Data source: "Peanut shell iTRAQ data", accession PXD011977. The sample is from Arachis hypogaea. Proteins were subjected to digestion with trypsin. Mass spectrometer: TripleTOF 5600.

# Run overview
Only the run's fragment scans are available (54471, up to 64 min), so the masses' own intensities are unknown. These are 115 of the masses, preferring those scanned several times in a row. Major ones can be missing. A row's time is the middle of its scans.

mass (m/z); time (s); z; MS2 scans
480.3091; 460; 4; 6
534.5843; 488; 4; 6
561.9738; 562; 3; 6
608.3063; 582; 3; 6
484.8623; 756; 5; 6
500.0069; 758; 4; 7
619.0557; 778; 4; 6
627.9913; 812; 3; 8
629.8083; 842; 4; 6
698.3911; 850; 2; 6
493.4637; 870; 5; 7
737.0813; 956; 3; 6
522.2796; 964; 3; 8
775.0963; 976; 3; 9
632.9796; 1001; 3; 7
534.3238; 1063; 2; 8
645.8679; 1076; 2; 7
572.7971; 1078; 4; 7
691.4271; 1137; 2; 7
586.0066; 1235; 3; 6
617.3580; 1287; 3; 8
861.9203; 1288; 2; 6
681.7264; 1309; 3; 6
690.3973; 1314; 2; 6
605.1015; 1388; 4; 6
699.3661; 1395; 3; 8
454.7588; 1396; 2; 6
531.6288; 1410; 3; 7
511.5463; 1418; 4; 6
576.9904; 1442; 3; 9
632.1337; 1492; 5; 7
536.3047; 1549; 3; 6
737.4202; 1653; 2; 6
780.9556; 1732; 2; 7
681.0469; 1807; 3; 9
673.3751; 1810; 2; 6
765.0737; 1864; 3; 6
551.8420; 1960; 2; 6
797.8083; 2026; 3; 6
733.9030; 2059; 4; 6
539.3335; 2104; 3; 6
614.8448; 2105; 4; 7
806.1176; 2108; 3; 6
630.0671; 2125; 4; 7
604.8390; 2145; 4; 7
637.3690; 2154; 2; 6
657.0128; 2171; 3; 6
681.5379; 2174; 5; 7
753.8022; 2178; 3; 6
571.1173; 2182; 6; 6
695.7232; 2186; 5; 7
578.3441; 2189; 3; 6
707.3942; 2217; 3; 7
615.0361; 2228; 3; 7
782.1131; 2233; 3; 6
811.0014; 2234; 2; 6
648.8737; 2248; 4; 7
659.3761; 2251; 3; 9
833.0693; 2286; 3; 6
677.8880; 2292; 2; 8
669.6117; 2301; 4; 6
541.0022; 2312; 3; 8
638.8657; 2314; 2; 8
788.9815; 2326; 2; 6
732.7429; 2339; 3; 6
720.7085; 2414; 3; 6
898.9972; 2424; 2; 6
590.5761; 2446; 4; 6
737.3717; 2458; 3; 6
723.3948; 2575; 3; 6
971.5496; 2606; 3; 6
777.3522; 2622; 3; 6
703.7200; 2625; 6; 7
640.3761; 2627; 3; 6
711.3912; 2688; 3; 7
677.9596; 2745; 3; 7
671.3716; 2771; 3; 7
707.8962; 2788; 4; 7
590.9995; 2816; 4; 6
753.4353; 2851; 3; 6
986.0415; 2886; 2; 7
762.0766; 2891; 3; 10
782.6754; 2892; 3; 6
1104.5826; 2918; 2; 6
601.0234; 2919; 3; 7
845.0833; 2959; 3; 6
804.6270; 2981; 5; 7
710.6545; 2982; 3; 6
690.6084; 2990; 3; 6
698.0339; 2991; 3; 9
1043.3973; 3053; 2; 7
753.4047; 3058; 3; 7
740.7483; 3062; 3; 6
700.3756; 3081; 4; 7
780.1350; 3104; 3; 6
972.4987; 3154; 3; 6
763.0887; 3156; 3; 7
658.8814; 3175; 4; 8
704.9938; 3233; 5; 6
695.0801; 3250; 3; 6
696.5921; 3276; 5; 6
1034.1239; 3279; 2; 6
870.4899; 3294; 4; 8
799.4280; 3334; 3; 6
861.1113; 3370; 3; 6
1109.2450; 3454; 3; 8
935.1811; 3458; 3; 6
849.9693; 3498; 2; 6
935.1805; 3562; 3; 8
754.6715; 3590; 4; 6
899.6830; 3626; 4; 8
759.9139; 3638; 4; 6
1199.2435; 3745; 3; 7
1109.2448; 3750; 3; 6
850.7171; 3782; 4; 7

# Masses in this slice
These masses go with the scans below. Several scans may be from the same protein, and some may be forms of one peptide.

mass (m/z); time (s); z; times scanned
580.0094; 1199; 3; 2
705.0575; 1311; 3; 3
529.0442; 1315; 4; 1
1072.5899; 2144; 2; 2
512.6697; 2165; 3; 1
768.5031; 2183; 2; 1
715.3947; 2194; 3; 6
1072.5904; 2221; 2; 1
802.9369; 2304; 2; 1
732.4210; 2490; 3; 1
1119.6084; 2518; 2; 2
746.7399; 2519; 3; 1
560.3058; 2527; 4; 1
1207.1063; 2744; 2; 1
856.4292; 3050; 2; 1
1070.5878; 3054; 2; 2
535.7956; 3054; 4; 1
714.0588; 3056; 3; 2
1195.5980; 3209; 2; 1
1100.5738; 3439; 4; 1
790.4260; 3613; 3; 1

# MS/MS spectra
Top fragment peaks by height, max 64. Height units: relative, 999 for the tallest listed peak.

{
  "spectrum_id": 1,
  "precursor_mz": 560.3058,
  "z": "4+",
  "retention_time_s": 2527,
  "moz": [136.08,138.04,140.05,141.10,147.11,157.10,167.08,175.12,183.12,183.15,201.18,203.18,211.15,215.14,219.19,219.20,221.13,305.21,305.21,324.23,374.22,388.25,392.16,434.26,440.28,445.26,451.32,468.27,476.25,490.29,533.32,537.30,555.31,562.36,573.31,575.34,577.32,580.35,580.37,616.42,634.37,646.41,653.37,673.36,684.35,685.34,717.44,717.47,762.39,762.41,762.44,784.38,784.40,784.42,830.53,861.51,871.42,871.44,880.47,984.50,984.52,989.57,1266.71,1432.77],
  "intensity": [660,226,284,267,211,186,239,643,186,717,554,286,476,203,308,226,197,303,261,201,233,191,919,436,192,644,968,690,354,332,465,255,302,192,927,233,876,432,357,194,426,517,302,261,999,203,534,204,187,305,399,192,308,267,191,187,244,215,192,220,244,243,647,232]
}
Ion assignments: 175.12: y1, 374.22: y3, 445.26: y4, 673.36: y6, 634.37: b3, 762.44: b4, 861.51: b5, 989.57: b6
Proposed peptide: [+304.2054]-TIDQVQVVGSSFLDAAQR (highly likely, 90%)

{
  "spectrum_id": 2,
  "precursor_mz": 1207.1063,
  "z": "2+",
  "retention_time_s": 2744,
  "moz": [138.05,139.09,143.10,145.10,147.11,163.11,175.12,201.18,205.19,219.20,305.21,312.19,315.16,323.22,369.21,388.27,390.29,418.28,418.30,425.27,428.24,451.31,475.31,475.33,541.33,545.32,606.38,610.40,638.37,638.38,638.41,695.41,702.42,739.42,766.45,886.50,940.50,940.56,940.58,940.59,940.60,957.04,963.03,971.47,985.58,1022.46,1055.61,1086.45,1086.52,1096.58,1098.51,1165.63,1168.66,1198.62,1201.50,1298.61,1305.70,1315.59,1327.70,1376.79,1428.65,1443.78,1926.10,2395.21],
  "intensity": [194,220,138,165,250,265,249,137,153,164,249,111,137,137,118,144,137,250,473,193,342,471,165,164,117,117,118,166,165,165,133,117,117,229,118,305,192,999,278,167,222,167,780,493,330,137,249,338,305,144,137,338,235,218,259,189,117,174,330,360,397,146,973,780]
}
Ion assignments: 175.12: y1, 425.27: y3, 971.47: y7, 1201.50: y9, 1428.65: y11, 418.30: b1, 638.38: b3, 739.42: b4, 886.50: b5, 985.58: b6, 1327.70: b9, 305.21: whole tag
Proposed peptide: [+304.2054]-LGYTFVNIDDC[+57.0215]WAELHR (almost certain, 99%)

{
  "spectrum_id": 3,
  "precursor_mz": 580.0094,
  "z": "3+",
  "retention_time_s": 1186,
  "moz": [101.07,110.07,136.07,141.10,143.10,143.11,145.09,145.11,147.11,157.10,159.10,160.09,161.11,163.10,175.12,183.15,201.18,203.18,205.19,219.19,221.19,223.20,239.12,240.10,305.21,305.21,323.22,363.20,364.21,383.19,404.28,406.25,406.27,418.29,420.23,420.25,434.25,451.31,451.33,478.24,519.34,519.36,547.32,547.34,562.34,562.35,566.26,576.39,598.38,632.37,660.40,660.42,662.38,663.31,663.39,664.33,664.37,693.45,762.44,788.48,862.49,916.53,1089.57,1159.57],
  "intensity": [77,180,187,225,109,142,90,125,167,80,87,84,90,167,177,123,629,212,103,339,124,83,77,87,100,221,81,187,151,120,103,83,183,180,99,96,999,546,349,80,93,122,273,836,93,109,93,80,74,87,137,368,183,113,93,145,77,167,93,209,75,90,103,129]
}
Ion assignments: 451.31: y1, 693.45: y3, 434.25: b1, 547.34: b2, 660.42: b3, 788.48: b4, 916.53: b5, 562.35: y2-H2O, 406.27: a1, 519.34: a2, 101.07: imm(Q), 305.21: whole tag
Proposed peptide: [+304.2054]-ELLQQEIEK[+304.2054] (highly likely, 85%)

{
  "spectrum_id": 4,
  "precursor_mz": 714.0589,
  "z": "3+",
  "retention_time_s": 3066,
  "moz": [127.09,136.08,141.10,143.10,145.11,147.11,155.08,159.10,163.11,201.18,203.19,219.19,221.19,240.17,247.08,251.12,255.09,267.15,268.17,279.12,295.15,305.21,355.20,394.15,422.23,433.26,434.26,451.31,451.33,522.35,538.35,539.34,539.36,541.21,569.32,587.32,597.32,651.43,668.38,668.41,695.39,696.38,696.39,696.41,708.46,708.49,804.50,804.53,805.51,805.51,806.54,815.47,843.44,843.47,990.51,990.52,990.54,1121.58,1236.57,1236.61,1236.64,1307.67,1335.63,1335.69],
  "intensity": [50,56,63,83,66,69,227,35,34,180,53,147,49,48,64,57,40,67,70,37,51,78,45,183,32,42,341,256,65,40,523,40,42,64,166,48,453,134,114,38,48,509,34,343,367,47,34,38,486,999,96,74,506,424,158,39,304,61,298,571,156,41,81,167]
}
Ion assignments: 451.31: y1, 538.35: y2, 651.43: y3, 708.46: y4, 805.51: y5, 434.26: b1, 597.32: b2, 696.39: b3, 843.44: b4, 990.52: b5, 1121.58: b6, 1236.61: b7, 569.32: a2, 668.38: a3, 127.09: int PG-CO, 155.08: int PG, 251.12: int FM-CO, 279.12: int FM, 541.21: int FFMD, 136.08: imm(Y), 305.21: whole tag
Proposed peptide: [+304.2054]-EYVFFMDVPGLSK[+304.2054] (almost certain, 99%)

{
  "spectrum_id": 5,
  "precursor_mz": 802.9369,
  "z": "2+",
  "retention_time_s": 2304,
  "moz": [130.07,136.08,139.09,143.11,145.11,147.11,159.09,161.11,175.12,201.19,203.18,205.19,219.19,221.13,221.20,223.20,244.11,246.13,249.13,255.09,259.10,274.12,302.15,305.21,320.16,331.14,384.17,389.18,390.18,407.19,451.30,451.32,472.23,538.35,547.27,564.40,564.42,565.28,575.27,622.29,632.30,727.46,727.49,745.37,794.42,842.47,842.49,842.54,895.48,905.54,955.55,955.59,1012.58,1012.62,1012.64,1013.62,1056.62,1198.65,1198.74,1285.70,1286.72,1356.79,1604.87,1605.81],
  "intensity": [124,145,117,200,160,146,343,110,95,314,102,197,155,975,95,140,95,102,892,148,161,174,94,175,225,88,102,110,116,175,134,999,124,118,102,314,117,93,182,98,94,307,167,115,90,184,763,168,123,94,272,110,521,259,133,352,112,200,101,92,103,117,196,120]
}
Ion assignments: 451.32: y1, 564.40: y2, 727.46: y3, 842.49: y4, 955.59: y5, 1012.58: y6, 1285.70: y8, 249.13: b2, 320.16: b3, 407.19: b4, 302.15: b3-H2O, 389.18: b4-H2O, 575.27: b5-H2O, 745.37: b7-H2O, 221.13: a2, 794.42: precursor-NH3++, 1604.87: precursor, 331.14: int SWG, 136.08: imm(Y), 159.09: imm(W), 305.21: whole tag
Proposed peptide: TFASWGIDYLK[+304.2054] (almost certain, 99%)

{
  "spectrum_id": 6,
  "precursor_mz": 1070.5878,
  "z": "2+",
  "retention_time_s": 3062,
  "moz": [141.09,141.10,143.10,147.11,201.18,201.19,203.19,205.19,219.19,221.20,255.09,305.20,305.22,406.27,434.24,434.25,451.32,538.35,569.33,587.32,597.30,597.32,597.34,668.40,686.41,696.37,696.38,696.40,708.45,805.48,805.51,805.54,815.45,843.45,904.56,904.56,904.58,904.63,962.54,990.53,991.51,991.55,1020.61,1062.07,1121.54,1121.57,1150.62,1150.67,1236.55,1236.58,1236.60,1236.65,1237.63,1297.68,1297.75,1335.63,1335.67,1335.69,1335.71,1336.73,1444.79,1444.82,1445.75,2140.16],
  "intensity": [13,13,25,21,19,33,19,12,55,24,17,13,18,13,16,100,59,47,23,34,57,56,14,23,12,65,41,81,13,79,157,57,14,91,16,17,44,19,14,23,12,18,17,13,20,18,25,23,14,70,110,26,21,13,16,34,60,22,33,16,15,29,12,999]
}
The same neutral mass as scan 4, at another charge and at about the same time. Recurring here: scan 4's b4, b5, b6, b7, y1, y2, y4 and y5.
Ion assignments: 451.32: y1, 538.35: y2, 708.45: y4, 805.51: y5, 904.58: y6, 1150.67: y8, 1444.79: y10, 434.25: b1, 597.32: b2, 696.38: b3, 843.45: b4, 990.53: b5, 1121.57: b6, 1236.60: b7, 1335.67: b8, 406.27: a1, 569.33: a2, 668.40: a3, 962.54: a5, 1062.07: precursor-NH3++, 2140.16: precursor
Proposed peptide: [+304.2054]-EYVFFMDVPGLSK[+304.2054] (almost certain, 99%)

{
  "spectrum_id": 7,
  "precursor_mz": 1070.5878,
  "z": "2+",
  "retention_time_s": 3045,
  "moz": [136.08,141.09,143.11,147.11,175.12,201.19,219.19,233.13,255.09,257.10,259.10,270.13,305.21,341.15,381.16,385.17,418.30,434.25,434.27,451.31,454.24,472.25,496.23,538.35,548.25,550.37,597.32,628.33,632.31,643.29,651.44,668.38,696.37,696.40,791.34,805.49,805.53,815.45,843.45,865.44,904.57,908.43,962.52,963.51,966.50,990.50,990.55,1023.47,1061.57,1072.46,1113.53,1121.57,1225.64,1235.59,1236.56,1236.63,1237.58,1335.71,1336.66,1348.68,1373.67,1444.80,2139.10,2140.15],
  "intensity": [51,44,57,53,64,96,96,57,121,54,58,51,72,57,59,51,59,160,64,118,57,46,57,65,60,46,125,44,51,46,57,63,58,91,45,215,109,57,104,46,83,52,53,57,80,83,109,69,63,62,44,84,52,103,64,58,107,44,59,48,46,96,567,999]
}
The same precursor as scan 6 and at about the same time. Shared peaks include scan 6's b2, b3, b4, b6, y1, y2, y6 and y10.
Ion assignments: 451.31: y1, 538.35: y2, 651.44: y3, 805.49: y5, 904.57: y6, 1444.80: y10, 434.25: b1, 597.32: b2, 696.37: b3, 843.45: b4, 1121.57: b6, 668.38: a3, 1061.57: precursor-H2O++, 2140.15: precursor, 136.08: imm(Y)
Proposed peptide: [+304.2054]-EYVFFMDVPGLSK[+304.2054] (almost certain, 99%)

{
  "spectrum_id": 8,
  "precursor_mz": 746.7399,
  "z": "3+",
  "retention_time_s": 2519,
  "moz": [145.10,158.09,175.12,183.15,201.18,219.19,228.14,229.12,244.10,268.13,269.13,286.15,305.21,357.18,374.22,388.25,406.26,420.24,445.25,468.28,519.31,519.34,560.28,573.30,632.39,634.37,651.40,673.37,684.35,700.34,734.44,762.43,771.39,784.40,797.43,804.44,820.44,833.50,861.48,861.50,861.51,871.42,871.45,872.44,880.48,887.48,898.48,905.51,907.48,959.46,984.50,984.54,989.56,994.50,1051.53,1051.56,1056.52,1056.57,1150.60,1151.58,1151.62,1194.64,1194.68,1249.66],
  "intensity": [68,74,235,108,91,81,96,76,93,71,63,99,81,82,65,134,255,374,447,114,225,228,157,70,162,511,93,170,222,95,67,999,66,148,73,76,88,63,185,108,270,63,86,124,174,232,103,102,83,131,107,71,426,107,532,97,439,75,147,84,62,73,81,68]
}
The same neutral mass as scan 1, in a different charge state and at about the same time. Shared peaks include that scan's b3, b4, b5, b6, y1, y3, y4 and y6.
Ion assignments: 175.12: y1, 374.22: y3, 445.25: y4, 560.28: y5, 673.37: y6, 820.44: y7, 907.48: y8, 994.50: y9, 1051.53: y10, 1150.60: y11, 1249.66: y12, 406.26: b1, 519.34: b2, 634.37: b3, 762.43: b4, 861.50: b5, 989.56: b6, 158.09: y1-NH3, 286.15: y2-NH3, 357.18: y3-NH3, 734.44: a4, 228.14: int QV, 229.12: int ID, 244.10: int DQ, 305.21: whole tag
Proposed peptide: [+304.2054]-TIDQVQVVGSSFLDAAQR (almost certain, 99%)

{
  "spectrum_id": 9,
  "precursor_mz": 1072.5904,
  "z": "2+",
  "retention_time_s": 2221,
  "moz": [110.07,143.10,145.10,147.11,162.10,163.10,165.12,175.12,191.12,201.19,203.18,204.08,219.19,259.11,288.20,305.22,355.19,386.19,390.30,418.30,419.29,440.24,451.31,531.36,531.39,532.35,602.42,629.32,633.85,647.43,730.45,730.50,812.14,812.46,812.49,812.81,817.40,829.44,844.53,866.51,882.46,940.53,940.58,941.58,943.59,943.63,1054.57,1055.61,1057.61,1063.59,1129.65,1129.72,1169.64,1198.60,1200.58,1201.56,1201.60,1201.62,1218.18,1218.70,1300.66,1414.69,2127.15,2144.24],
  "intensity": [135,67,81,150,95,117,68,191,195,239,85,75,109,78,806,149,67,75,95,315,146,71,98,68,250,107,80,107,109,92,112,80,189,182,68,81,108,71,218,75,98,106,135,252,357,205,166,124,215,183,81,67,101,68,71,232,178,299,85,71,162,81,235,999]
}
Ion assignments: 175.12: y1, 288.20: y2, 629.32: y5, 817.40: y7, 1201.60: y10, 1300.66: y11, 1414.69: y12, 418.30: b1, 531.39: b2, 602.42: b3, 844.53: b5, 943.59: b6, 390.30: a1, 1063.59: precursor-H2O++, 305.22: whole tag
Proposed peptide: [+304.2054]-LLAQNVPWTSTPEDIR (almost certain, 99%)

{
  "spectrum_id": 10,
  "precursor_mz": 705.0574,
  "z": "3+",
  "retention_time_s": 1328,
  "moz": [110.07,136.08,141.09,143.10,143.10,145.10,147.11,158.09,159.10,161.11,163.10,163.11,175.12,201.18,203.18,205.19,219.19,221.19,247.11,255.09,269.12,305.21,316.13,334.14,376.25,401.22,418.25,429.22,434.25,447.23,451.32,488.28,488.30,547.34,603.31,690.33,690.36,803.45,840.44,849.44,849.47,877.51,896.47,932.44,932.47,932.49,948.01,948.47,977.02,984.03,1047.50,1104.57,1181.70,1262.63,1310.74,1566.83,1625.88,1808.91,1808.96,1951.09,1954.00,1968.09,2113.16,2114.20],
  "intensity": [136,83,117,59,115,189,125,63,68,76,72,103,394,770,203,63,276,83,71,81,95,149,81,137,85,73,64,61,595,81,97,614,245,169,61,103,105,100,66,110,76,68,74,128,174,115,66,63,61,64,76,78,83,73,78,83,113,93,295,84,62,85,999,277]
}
Ion assignments: 175.12: y1, 488.28: y4, 603.31: y5, 932.47: y8, 1047.50: y9, 1566.83: y11, 434.25: b1, 547.34: b2, 1181.70: b5, 1310.74: b6, 1625.88: b9, 158.09: y1-NH3, 2113.16: precursor, 305.21: whole tag
Proposed peptide: [+304.2054]-EISK[+304.2054]DEISDALER (almost certain, 99%)

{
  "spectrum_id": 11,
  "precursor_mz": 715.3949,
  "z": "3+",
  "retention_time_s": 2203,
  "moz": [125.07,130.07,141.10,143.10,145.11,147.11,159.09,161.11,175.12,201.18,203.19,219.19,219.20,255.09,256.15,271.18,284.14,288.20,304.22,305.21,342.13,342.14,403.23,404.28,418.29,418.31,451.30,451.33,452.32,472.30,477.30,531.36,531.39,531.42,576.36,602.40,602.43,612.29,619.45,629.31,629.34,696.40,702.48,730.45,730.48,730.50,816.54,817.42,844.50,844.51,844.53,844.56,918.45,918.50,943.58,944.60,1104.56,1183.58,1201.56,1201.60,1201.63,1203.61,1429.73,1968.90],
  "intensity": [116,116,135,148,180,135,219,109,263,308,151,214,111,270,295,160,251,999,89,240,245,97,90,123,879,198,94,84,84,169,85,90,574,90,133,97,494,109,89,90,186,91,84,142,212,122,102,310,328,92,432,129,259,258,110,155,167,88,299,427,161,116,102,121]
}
The same neutral mass as scan 9, in a different charge state and at about the same time. The peaks in common include that scan's b3, b5, b6, y1, y2, y5, y7 and y10.
Ion assignments: 175.12: y1, 288.20: y2, 403.23: y3, 629.34: y5, 817.42: y7, 918.45: y8, 1104.56: y9, 1201.60: y10, 418.29: b1, 531.39: b2, 602.43: b3, 730.48: b4, 844.51: b5, 943.58: b6, 271.18: y2-NH3, 612.29: y5-NH3, 1183.58: y10-H2O, 256.15: int PW-CO, 284.14: int PW, 159.09: imm(W), 305.21: whole tag
Proposed peptide: [+304.2054]-LLAQNVPWTSTPEDIR (almost certain, 99%)

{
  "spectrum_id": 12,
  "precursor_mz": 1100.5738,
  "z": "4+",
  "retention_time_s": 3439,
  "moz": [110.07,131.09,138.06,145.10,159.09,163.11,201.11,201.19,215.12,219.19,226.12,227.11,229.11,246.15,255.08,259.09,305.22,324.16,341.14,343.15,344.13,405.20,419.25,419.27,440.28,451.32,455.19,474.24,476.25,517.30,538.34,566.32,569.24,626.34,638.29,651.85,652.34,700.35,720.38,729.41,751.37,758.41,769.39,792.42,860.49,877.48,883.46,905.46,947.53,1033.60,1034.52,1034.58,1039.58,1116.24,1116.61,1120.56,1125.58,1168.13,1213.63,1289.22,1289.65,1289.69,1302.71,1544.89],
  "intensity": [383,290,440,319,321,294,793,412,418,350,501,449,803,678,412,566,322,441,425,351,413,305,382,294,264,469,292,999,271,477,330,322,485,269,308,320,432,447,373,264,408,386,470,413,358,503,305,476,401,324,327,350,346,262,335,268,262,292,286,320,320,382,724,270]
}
Ion assignments: nothing assigned
Proposed peptide: not identified

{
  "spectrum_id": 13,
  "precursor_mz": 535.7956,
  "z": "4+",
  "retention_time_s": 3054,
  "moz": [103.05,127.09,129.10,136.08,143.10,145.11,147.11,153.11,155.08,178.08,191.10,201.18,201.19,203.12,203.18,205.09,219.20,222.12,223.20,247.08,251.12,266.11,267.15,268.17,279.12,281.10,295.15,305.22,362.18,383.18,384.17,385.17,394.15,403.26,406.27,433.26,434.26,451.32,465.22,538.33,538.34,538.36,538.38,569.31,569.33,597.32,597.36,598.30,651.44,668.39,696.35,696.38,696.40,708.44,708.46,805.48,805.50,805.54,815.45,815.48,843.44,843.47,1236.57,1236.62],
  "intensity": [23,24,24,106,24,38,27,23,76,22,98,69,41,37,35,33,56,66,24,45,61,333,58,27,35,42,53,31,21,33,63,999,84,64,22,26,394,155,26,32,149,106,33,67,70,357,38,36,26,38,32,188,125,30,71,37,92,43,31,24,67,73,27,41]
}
Same neutral mass as scan 4, in a different charge state and at about the same time. Shared peaks include scan 4's b2, b3, b4, y1, y2, y3, y4 and y5.
Ion assignments: 451.32: y1, 538.34: y2, 651.44: y3, 708.46: y4, 805.50: y5, 403.26: y5++, 434.26: b1, 597.32: b2, 696.38: b3, 843.44: b4, 1236.57: b7, 406.27: a1, 569.33: a2, 668.39: a3, 815.45: a4, 136.08: imm(Y)
Proposed peptide: [+304.2054]-EYVFFMDVPGLSK[+304.2054] (almost certain, 99%)

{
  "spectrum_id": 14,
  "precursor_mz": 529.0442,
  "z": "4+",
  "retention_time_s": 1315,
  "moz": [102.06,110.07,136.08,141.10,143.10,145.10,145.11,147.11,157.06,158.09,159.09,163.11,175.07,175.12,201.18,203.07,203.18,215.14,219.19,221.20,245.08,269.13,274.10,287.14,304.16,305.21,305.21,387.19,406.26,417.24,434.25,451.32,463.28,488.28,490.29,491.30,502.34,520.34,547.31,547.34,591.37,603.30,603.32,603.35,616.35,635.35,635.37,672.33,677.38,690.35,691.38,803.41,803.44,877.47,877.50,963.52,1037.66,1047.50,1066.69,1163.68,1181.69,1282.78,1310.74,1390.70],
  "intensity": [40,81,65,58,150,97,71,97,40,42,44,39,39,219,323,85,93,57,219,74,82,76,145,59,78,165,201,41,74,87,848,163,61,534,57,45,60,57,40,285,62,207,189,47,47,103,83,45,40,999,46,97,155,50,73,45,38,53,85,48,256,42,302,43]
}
The same neutral mass as scan 10, at another charge and at about the same time. Shared peaks include scan 10's b1, b2, b5, b6, y1, y4, y5 and y9.
Ion assignments: 175.12: y1, 304.16: y2, 417.24: y3, 488.28: y4, 603.30: y5, 690.35: y6, 803.44: y7, 1047.50: y9, 434.25: b1, 547.34: b2, 1066.69: b4, 1181.69: b5, 1310.74: b6, 158.09: y1-NH3, 287.14: y2-NH3, 672.33: y6-H2O, 616.35: b3-H2O, 1163.68: b5-H2O, 406.26: a1, 203.07: int SD, 245.08: int DE, 274.10: int SDA, 387.19: int ISDA, 520.34: int SK[+304.2054], 102.06: imm(E), 305.21: whole tag
Proposed peptide: [+304.2054]-EISK[+304.2054]DEISDALER (almost certain, 99%)

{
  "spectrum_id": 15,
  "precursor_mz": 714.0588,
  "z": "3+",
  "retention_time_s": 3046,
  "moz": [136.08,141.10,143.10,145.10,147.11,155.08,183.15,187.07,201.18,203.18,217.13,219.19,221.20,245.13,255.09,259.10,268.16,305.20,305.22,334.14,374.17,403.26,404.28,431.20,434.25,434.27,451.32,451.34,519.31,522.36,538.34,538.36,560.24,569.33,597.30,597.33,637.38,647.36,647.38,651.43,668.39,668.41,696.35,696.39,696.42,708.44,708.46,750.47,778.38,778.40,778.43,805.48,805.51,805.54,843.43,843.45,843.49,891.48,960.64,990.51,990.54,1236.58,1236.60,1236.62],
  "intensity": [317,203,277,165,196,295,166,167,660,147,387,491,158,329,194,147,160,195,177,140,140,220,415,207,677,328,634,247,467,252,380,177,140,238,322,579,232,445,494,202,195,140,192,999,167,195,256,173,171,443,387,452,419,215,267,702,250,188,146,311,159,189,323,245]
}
Same precursor as scan 4 and at about the same time. Recurring here: scan 4's b3, b4, b5, b7, y1, y3, y4 and y5.
Ion assignments: 451.32: y1, 651.43: y3, 708.46: y4, 805.51: y5, 403.26: y5++, 434.25: b1, 597.33: b2, 696.39: b3, 843.45: b4, 990.51: b5, 1236.60: b7, 569.33: a2, 668.39: a3, 136.08: imm(Y)
Proposed peptide: [+304.2054]-EYVFFMDVPGLSK[+304.2054] (almost certain, 99%)

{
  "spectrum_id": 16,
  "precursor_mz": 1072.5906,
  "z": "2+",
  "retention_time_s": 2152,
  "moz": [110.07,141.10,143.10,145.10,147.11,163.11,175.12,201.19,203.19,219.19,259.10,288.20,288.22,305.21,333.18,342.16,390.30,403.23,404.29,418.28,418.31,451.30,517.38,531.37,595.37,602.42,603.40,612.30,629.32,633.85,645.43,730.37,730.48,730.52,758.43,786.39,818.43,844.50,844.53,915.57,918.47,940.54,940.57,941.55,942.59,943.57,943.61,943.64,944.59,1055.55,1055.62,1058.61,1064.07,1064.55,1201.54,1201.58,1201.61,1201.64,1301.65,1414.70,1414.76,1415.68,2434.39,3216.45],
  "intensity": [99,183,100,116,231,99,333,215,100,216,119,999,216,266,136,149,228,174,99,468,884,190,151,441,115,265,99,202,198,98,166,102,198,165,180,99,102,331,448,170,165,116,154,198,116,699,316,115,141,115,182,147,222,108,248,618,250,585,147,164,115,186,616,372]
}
The same precursor as scan 9. Shared peaks include scan 9's b3, b5, b6, y1, y2, y5, y10 and y12.
Ion assignments: 175.12: y1, 288.20: y2, 403.23: y3, 629.32: y5, 730.37: y6, 918.47: y8, 1201.58: y10, 1414.70: y12, 531.37: b2, 602.42: b3, 730.48: b4, 844.53: b5, 943.57: b6, 612.30: y5-NH3, 390.30: a1, 1064.07: precursor-NH3++
Proposed peptide: [+304.2054]-LLAQNVPWTSTPEDIR (almost certain, 99%)

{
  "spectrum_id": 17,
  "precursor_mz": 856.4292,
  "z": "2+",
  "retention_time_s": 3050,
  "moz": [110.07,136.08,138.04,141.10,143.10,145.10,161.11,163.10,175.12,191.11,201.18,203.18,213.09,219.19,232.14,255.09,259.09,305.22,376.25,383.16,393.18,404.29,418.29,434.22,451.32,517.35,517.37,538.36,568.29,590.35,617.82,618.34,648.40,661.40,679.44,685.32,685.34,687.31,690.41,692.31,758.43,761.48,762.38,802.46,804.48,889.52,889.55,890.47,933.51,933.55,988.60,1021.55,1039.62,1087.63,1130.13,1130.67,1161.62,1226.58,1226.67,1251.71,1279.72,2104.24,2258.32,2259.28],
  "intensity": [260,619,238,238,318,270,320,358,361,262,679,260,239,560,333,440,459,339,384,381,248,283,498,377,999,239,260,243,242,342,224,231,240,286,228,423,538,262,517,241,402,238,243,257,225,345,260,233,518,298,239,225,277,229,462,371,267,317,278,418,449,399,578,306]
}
Ion assignments: nothing assigned
Proposed peptide: unknown

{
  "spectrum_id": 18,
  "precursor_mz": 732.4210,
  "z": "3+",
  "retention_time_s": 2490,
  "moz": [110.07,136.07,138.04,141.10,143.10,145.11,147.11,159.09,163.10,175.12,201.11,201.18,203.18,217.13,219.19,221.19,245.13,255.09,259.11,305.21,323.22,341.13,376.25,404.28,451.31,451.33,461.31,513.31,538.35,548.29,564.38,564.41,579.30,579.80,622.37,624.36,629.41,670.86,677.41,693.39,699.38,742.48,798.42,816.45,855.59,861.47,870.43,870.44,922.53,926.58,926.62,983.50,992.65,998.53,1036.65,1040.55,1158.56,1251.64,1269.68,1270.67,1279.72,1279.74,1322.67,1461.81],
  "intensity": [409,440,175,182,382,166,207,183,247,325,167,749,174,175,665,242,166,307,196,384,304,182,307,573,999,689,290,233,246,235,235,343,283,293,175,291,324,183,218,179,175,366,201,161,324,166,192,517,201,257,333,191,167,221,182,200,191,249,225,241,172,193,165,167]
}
Ion assignments: nothing assigned
Proposed peptide: no reliable match

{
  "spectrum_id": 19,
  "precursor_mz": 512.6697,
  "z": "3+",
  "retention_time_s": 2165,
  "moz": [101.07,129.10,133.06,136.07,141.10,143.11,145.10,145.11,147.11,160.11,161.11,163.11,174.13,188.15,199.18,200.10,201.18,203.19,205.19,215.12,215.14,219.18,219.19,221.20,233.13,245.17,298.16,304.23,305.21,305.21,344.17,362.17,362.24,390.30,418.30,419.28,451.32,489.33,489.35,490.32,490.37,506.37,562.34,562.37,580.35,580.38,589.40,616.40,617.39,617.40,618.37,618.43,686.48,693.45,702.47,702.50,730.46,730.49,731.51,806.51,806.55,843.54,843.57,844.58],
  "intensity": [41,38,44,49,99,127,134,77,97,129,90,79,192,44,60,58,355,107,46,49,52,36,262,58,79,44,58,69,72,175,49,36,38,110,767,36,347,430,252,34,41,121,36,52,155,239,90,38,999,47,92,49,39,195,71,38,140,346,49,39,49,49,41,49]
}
Ion assignments: 451.32: y1, 580.35: y2, 693.45: y3, 418.30: b1, 489.33: b2, 617.39: b3, 730.49: b4, 843.57: b5, 562.34: y2-H2O, 390.30: a1, 589.40: a3, 200.10: int AQ, 101.07: imm(Q), 305.21: whole tag
Proposed peptide: [+304.2054]-LAQLLIEK[+304.2054] (almost certain, 99%)

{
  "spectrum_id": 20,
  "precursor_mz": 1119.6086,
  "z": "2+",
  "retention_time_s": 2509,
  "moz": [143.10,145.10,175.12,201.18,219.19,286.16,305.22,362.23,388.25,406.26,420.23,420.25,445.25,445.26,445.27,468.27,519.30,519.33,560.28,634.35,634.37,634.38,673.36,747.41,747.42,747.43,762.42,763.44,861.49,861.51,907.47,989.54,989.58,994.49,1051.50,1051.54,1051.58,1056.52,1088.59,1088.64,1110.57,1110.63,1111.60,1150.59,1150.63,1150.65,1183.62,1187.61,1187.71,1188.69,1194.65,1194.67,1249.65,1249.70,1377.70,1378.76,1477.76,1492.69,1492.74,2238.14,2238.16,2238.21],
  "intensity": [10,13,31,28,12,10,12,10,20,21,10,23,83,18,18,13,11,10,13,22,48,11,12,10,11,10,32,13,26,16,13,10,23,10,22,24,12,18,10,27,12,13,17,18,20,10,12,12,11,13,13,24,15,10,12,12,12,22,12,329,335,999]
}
The same neutral mass as scan 8, in a different charge state and at about the same time. The peaks in common include scan 8's y1, y4, y5, y6, y8, y9, y11 and y12.
Ion assignments: 175.12: y1, 445.25: y4, 560.28: y5, 673.36: y6, 907.47: y8, 994.49: y9, 1051.50: y10, 1150.59: y11, 1249.65: y12, 1377.70: y13, 406.26: b1, 634.37: b3, 762.42: b4, 861.51: b5, 989.54: b6, 1088.64: b7, 1187.71: b8
Proposed peptide: [+304.2054]-TIDQVQVVGSSFLDAAQR (highly likely, 90%)

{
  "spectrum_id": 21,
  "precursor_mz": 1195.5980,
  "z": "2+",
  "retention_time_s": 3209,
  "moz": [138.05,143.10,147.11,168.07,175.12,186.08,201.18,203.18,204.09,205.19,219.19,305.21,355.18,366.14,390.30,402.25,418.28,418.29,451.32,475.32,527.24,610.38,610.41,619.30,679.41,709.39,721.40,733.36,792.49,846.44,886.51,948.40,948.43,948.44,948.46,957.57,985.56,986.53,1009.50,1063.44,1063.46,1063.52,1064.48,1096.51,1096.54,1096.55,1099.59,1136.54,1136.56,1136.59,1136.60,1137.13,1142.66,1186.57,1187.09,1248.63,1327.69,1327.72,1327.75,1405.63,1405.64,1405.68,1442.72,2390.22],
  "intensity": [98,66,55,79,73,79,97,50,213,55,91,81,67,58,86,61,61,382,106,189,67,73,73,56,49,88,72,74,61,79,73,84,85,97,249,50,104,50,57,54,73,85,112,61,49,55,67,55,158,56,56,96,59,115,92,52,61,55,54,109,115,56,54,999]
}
Ion assignments: 175.12: y1, 402.25: y3, 948.44: y7, 1063.46: y8, 1405.63: y11, 418.29: b1, 475.32: b2, 886.51: b5, 985.56: b6, 1099.59: b7, 1327.72: b9, 721.40: b4-H2O, 390.30: a1, 610.38: a3, 957.57: a6, 1186.57: precursor-H2O++, 1187.09: precursor-NH3++, 305.21: whole tag
Proposed peptide: [+304.2054]-LGYTFVNIDDC[+57.0215]WAELNR (almost certain, 99%)

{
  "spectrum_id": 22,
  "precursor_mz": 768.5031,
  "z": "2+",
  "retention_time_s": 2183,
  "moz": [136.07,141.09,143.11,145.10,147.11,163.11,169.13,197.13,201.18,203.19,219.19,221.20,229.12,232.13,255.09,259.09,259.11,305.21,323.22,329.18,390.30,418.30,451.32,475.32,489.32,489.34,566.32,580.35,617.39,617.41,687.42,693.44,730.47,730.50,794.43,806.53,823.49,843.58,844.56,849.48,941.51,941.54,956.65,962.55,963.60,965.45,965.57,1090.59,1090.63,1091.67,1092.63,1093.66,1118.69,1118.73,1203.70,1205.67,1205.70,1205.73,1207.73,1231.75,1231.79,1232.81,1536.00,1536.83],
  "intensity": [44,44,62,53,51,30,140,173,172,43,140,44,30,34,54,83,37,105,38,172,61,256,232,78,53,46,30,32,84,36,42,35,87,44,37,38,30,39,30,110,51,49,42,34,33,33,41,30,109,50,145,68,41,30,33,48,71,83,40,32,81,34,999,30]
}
The same neutral mass as scan 19, in a different charge state and at about the same time. The peaks in common include that scan's b1, b2, b3, b5, y1, y2 and y3.
Ion assignments: 451.32: y1, 580.35: y2, 693.44: y3, 806.53: y4, 1118.69: y7, 418.30: b1, 489.34: b2, 617.39: b3, 730.47: b4, 843.58: b5, 956.65: b6, 390.30: a1, 1536.00: precursor, 305.21: whole tag
Proposed peptide: [+304.2054]-LAQLLIEK[+304.2054] (almost certain, 99%)

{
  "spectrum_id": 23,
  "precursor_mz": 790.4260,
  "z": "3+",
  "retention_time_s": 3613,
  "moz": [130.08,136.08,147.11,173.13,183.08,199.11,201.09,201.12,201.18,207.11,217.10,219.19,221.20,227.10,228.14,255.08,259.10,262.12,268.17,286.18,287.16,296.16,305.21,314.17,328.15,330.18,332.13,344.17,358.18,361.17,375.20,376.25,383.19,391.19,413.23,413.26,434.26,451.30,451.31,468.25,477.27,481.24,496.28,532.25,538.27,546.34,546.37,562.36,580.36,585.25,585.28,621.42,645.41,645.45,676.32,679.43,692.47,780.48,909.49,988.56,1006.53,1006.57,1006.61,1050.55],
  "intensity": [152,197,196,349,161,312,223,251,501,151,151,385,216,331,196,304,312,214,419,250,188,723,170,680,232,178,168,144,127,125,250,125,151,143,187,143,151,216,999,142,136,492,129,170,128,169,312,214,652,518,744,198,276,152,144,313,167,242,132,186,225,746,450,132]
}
Ion assignments: 451.31: y1, 580.36: y2, 679.43: y3, 780.48: y4, 1006.57: y6, 201.09: b2, 314.17: b3, 413.23: b4, 562.36: y2-H2O, 988.56: y6-H2O, 183.08: b2-H2O, 296.16: b3-H2O, 286.18: a3, 375.20: int FNL, 305.21: whole tag
Proposed peptide: [+42.0106]-ASIVDSFNLFNLPETVEK[+304.2054] (highly likely, 90%)

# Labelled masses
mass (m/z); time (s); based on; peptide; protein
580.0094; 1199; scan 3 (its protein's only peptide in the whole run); [+304.2054]-ELLQQEIEK[+304.2054]; TATA element modulatory factor 1 TATA binding domain-containing protein (A0A445CIF7) (rests on one peptide)
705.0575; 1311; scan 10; [+304.2054]-EISK[+304.2054]DEISDALER; Uncharacterized protein (A0A444YG83)
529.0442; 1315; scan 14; [+304.2054]-EISK[+304.2054]DEISDALER; Uncharacterized protein (A0A444YG83)
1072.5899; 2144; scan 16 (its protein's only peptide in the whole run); [+304.2054]-LLAQNVPWTSTPEDIR; RRM domain-containing protein (A0A445BTI0) (rests on one peptide)
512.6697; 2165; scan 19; [+304.2054]-LAQLLIEK[+304.2054]; Uncharacterized protein (A0A444YG83)
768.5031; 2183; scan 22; [+304.2054]-LAQLLIEK[+304.2054]; Uncharacterized protein (A0A444YG83)
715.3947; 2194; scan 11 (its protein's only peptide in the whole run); [+304.2054]-LLAQNVPWTSTPEDIR; RRM domain-containing protein (A0A445BTI0) (rests on one peptide)
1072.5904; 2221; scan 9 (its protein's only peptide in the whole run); [+304.2054]-LLAQNVPWTSTPEDIR; RRM domain-containing protein (A0A445BTI0) (rests on one peptide)
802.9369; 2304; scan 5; TFASWGIDYLK[+304.2054]; Alpha-galactosidase (A0A445B8K1)
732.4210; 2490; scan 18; unknown; -
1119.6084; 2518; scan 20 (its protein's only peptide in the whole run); [+304.2054]-TIDQVQVVGSSFLDAAQR; Rhodanese domain-containing protein (A0A445AZ04) (rests on one peptide)
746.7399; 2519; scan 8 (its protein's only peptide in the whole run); [+304.2054]-TIDQVQVVGSSFLDAAQR; Rhodanese domain-containing protein (A0A445AZ04) (rests on one peptide)
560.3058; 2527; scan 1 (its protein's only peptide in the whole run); [+304.2054]-TIDQVQVVGSSFLDAAQR; Rhodanese domain-containing protein (A0A445AZ04) (rests on one peptide)
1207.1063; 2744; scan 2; [+304.2054]-LGYTFVNIDDC[+57.0215]WAELHR; Alpha-galactosidase (A0A445B8K1)
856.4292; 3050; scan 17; unknown; -
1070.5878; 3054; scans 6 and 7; [+304.2054]-EYVFFMDVPGLSK[+304.2054]; SHSP domain-containing protein (A0A444ZEG4)
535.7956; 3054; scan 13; [+304.2054]-EYVFFMDVPGLSK[+304.2054]; SHSP domain-containing protein (A0A444ZEG4)
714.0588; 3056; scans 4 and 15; [+304.2054]-EYVFFMDVPGLSK[+304.2054]; SHSP domain-containing protein (A0A444ZEG4)
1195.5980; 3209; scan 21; [+304.2054]-LGYTFVNIDDC[+57.0215]WAELNR; a variant or close relative of Alpha-galactosidase (A0A445B8K1)
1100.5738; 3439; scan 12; unknown; -
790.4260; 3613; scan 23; [+42.0106]-ASIVDSFNLFNLPETVEK[+304.2054]; SHSP domain-containing protein (A0A444ZEG4)

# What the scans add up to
- Scans 2, 5 and 21: 3 peptides of Alpha-galactosidase (Ahy_A10g050066, A0A445B8K1) or of its close relatives.
- Scans 4, 6, 7, 13, 15 and 23: 2 peptides of SHSP domain-containing protein (Ahy_B04g070048, A0A444ZEG4). These scans cover residues 2-19 and 51-63 of its 152 residues.
- Scans 10, 14, 19 and 22: 2 peptides of Uncharacterized protein (Ahy_B06g079784, A0A444YG83). These scans cover residues 1816-1828 and 2014-2021 of its 2043 residues.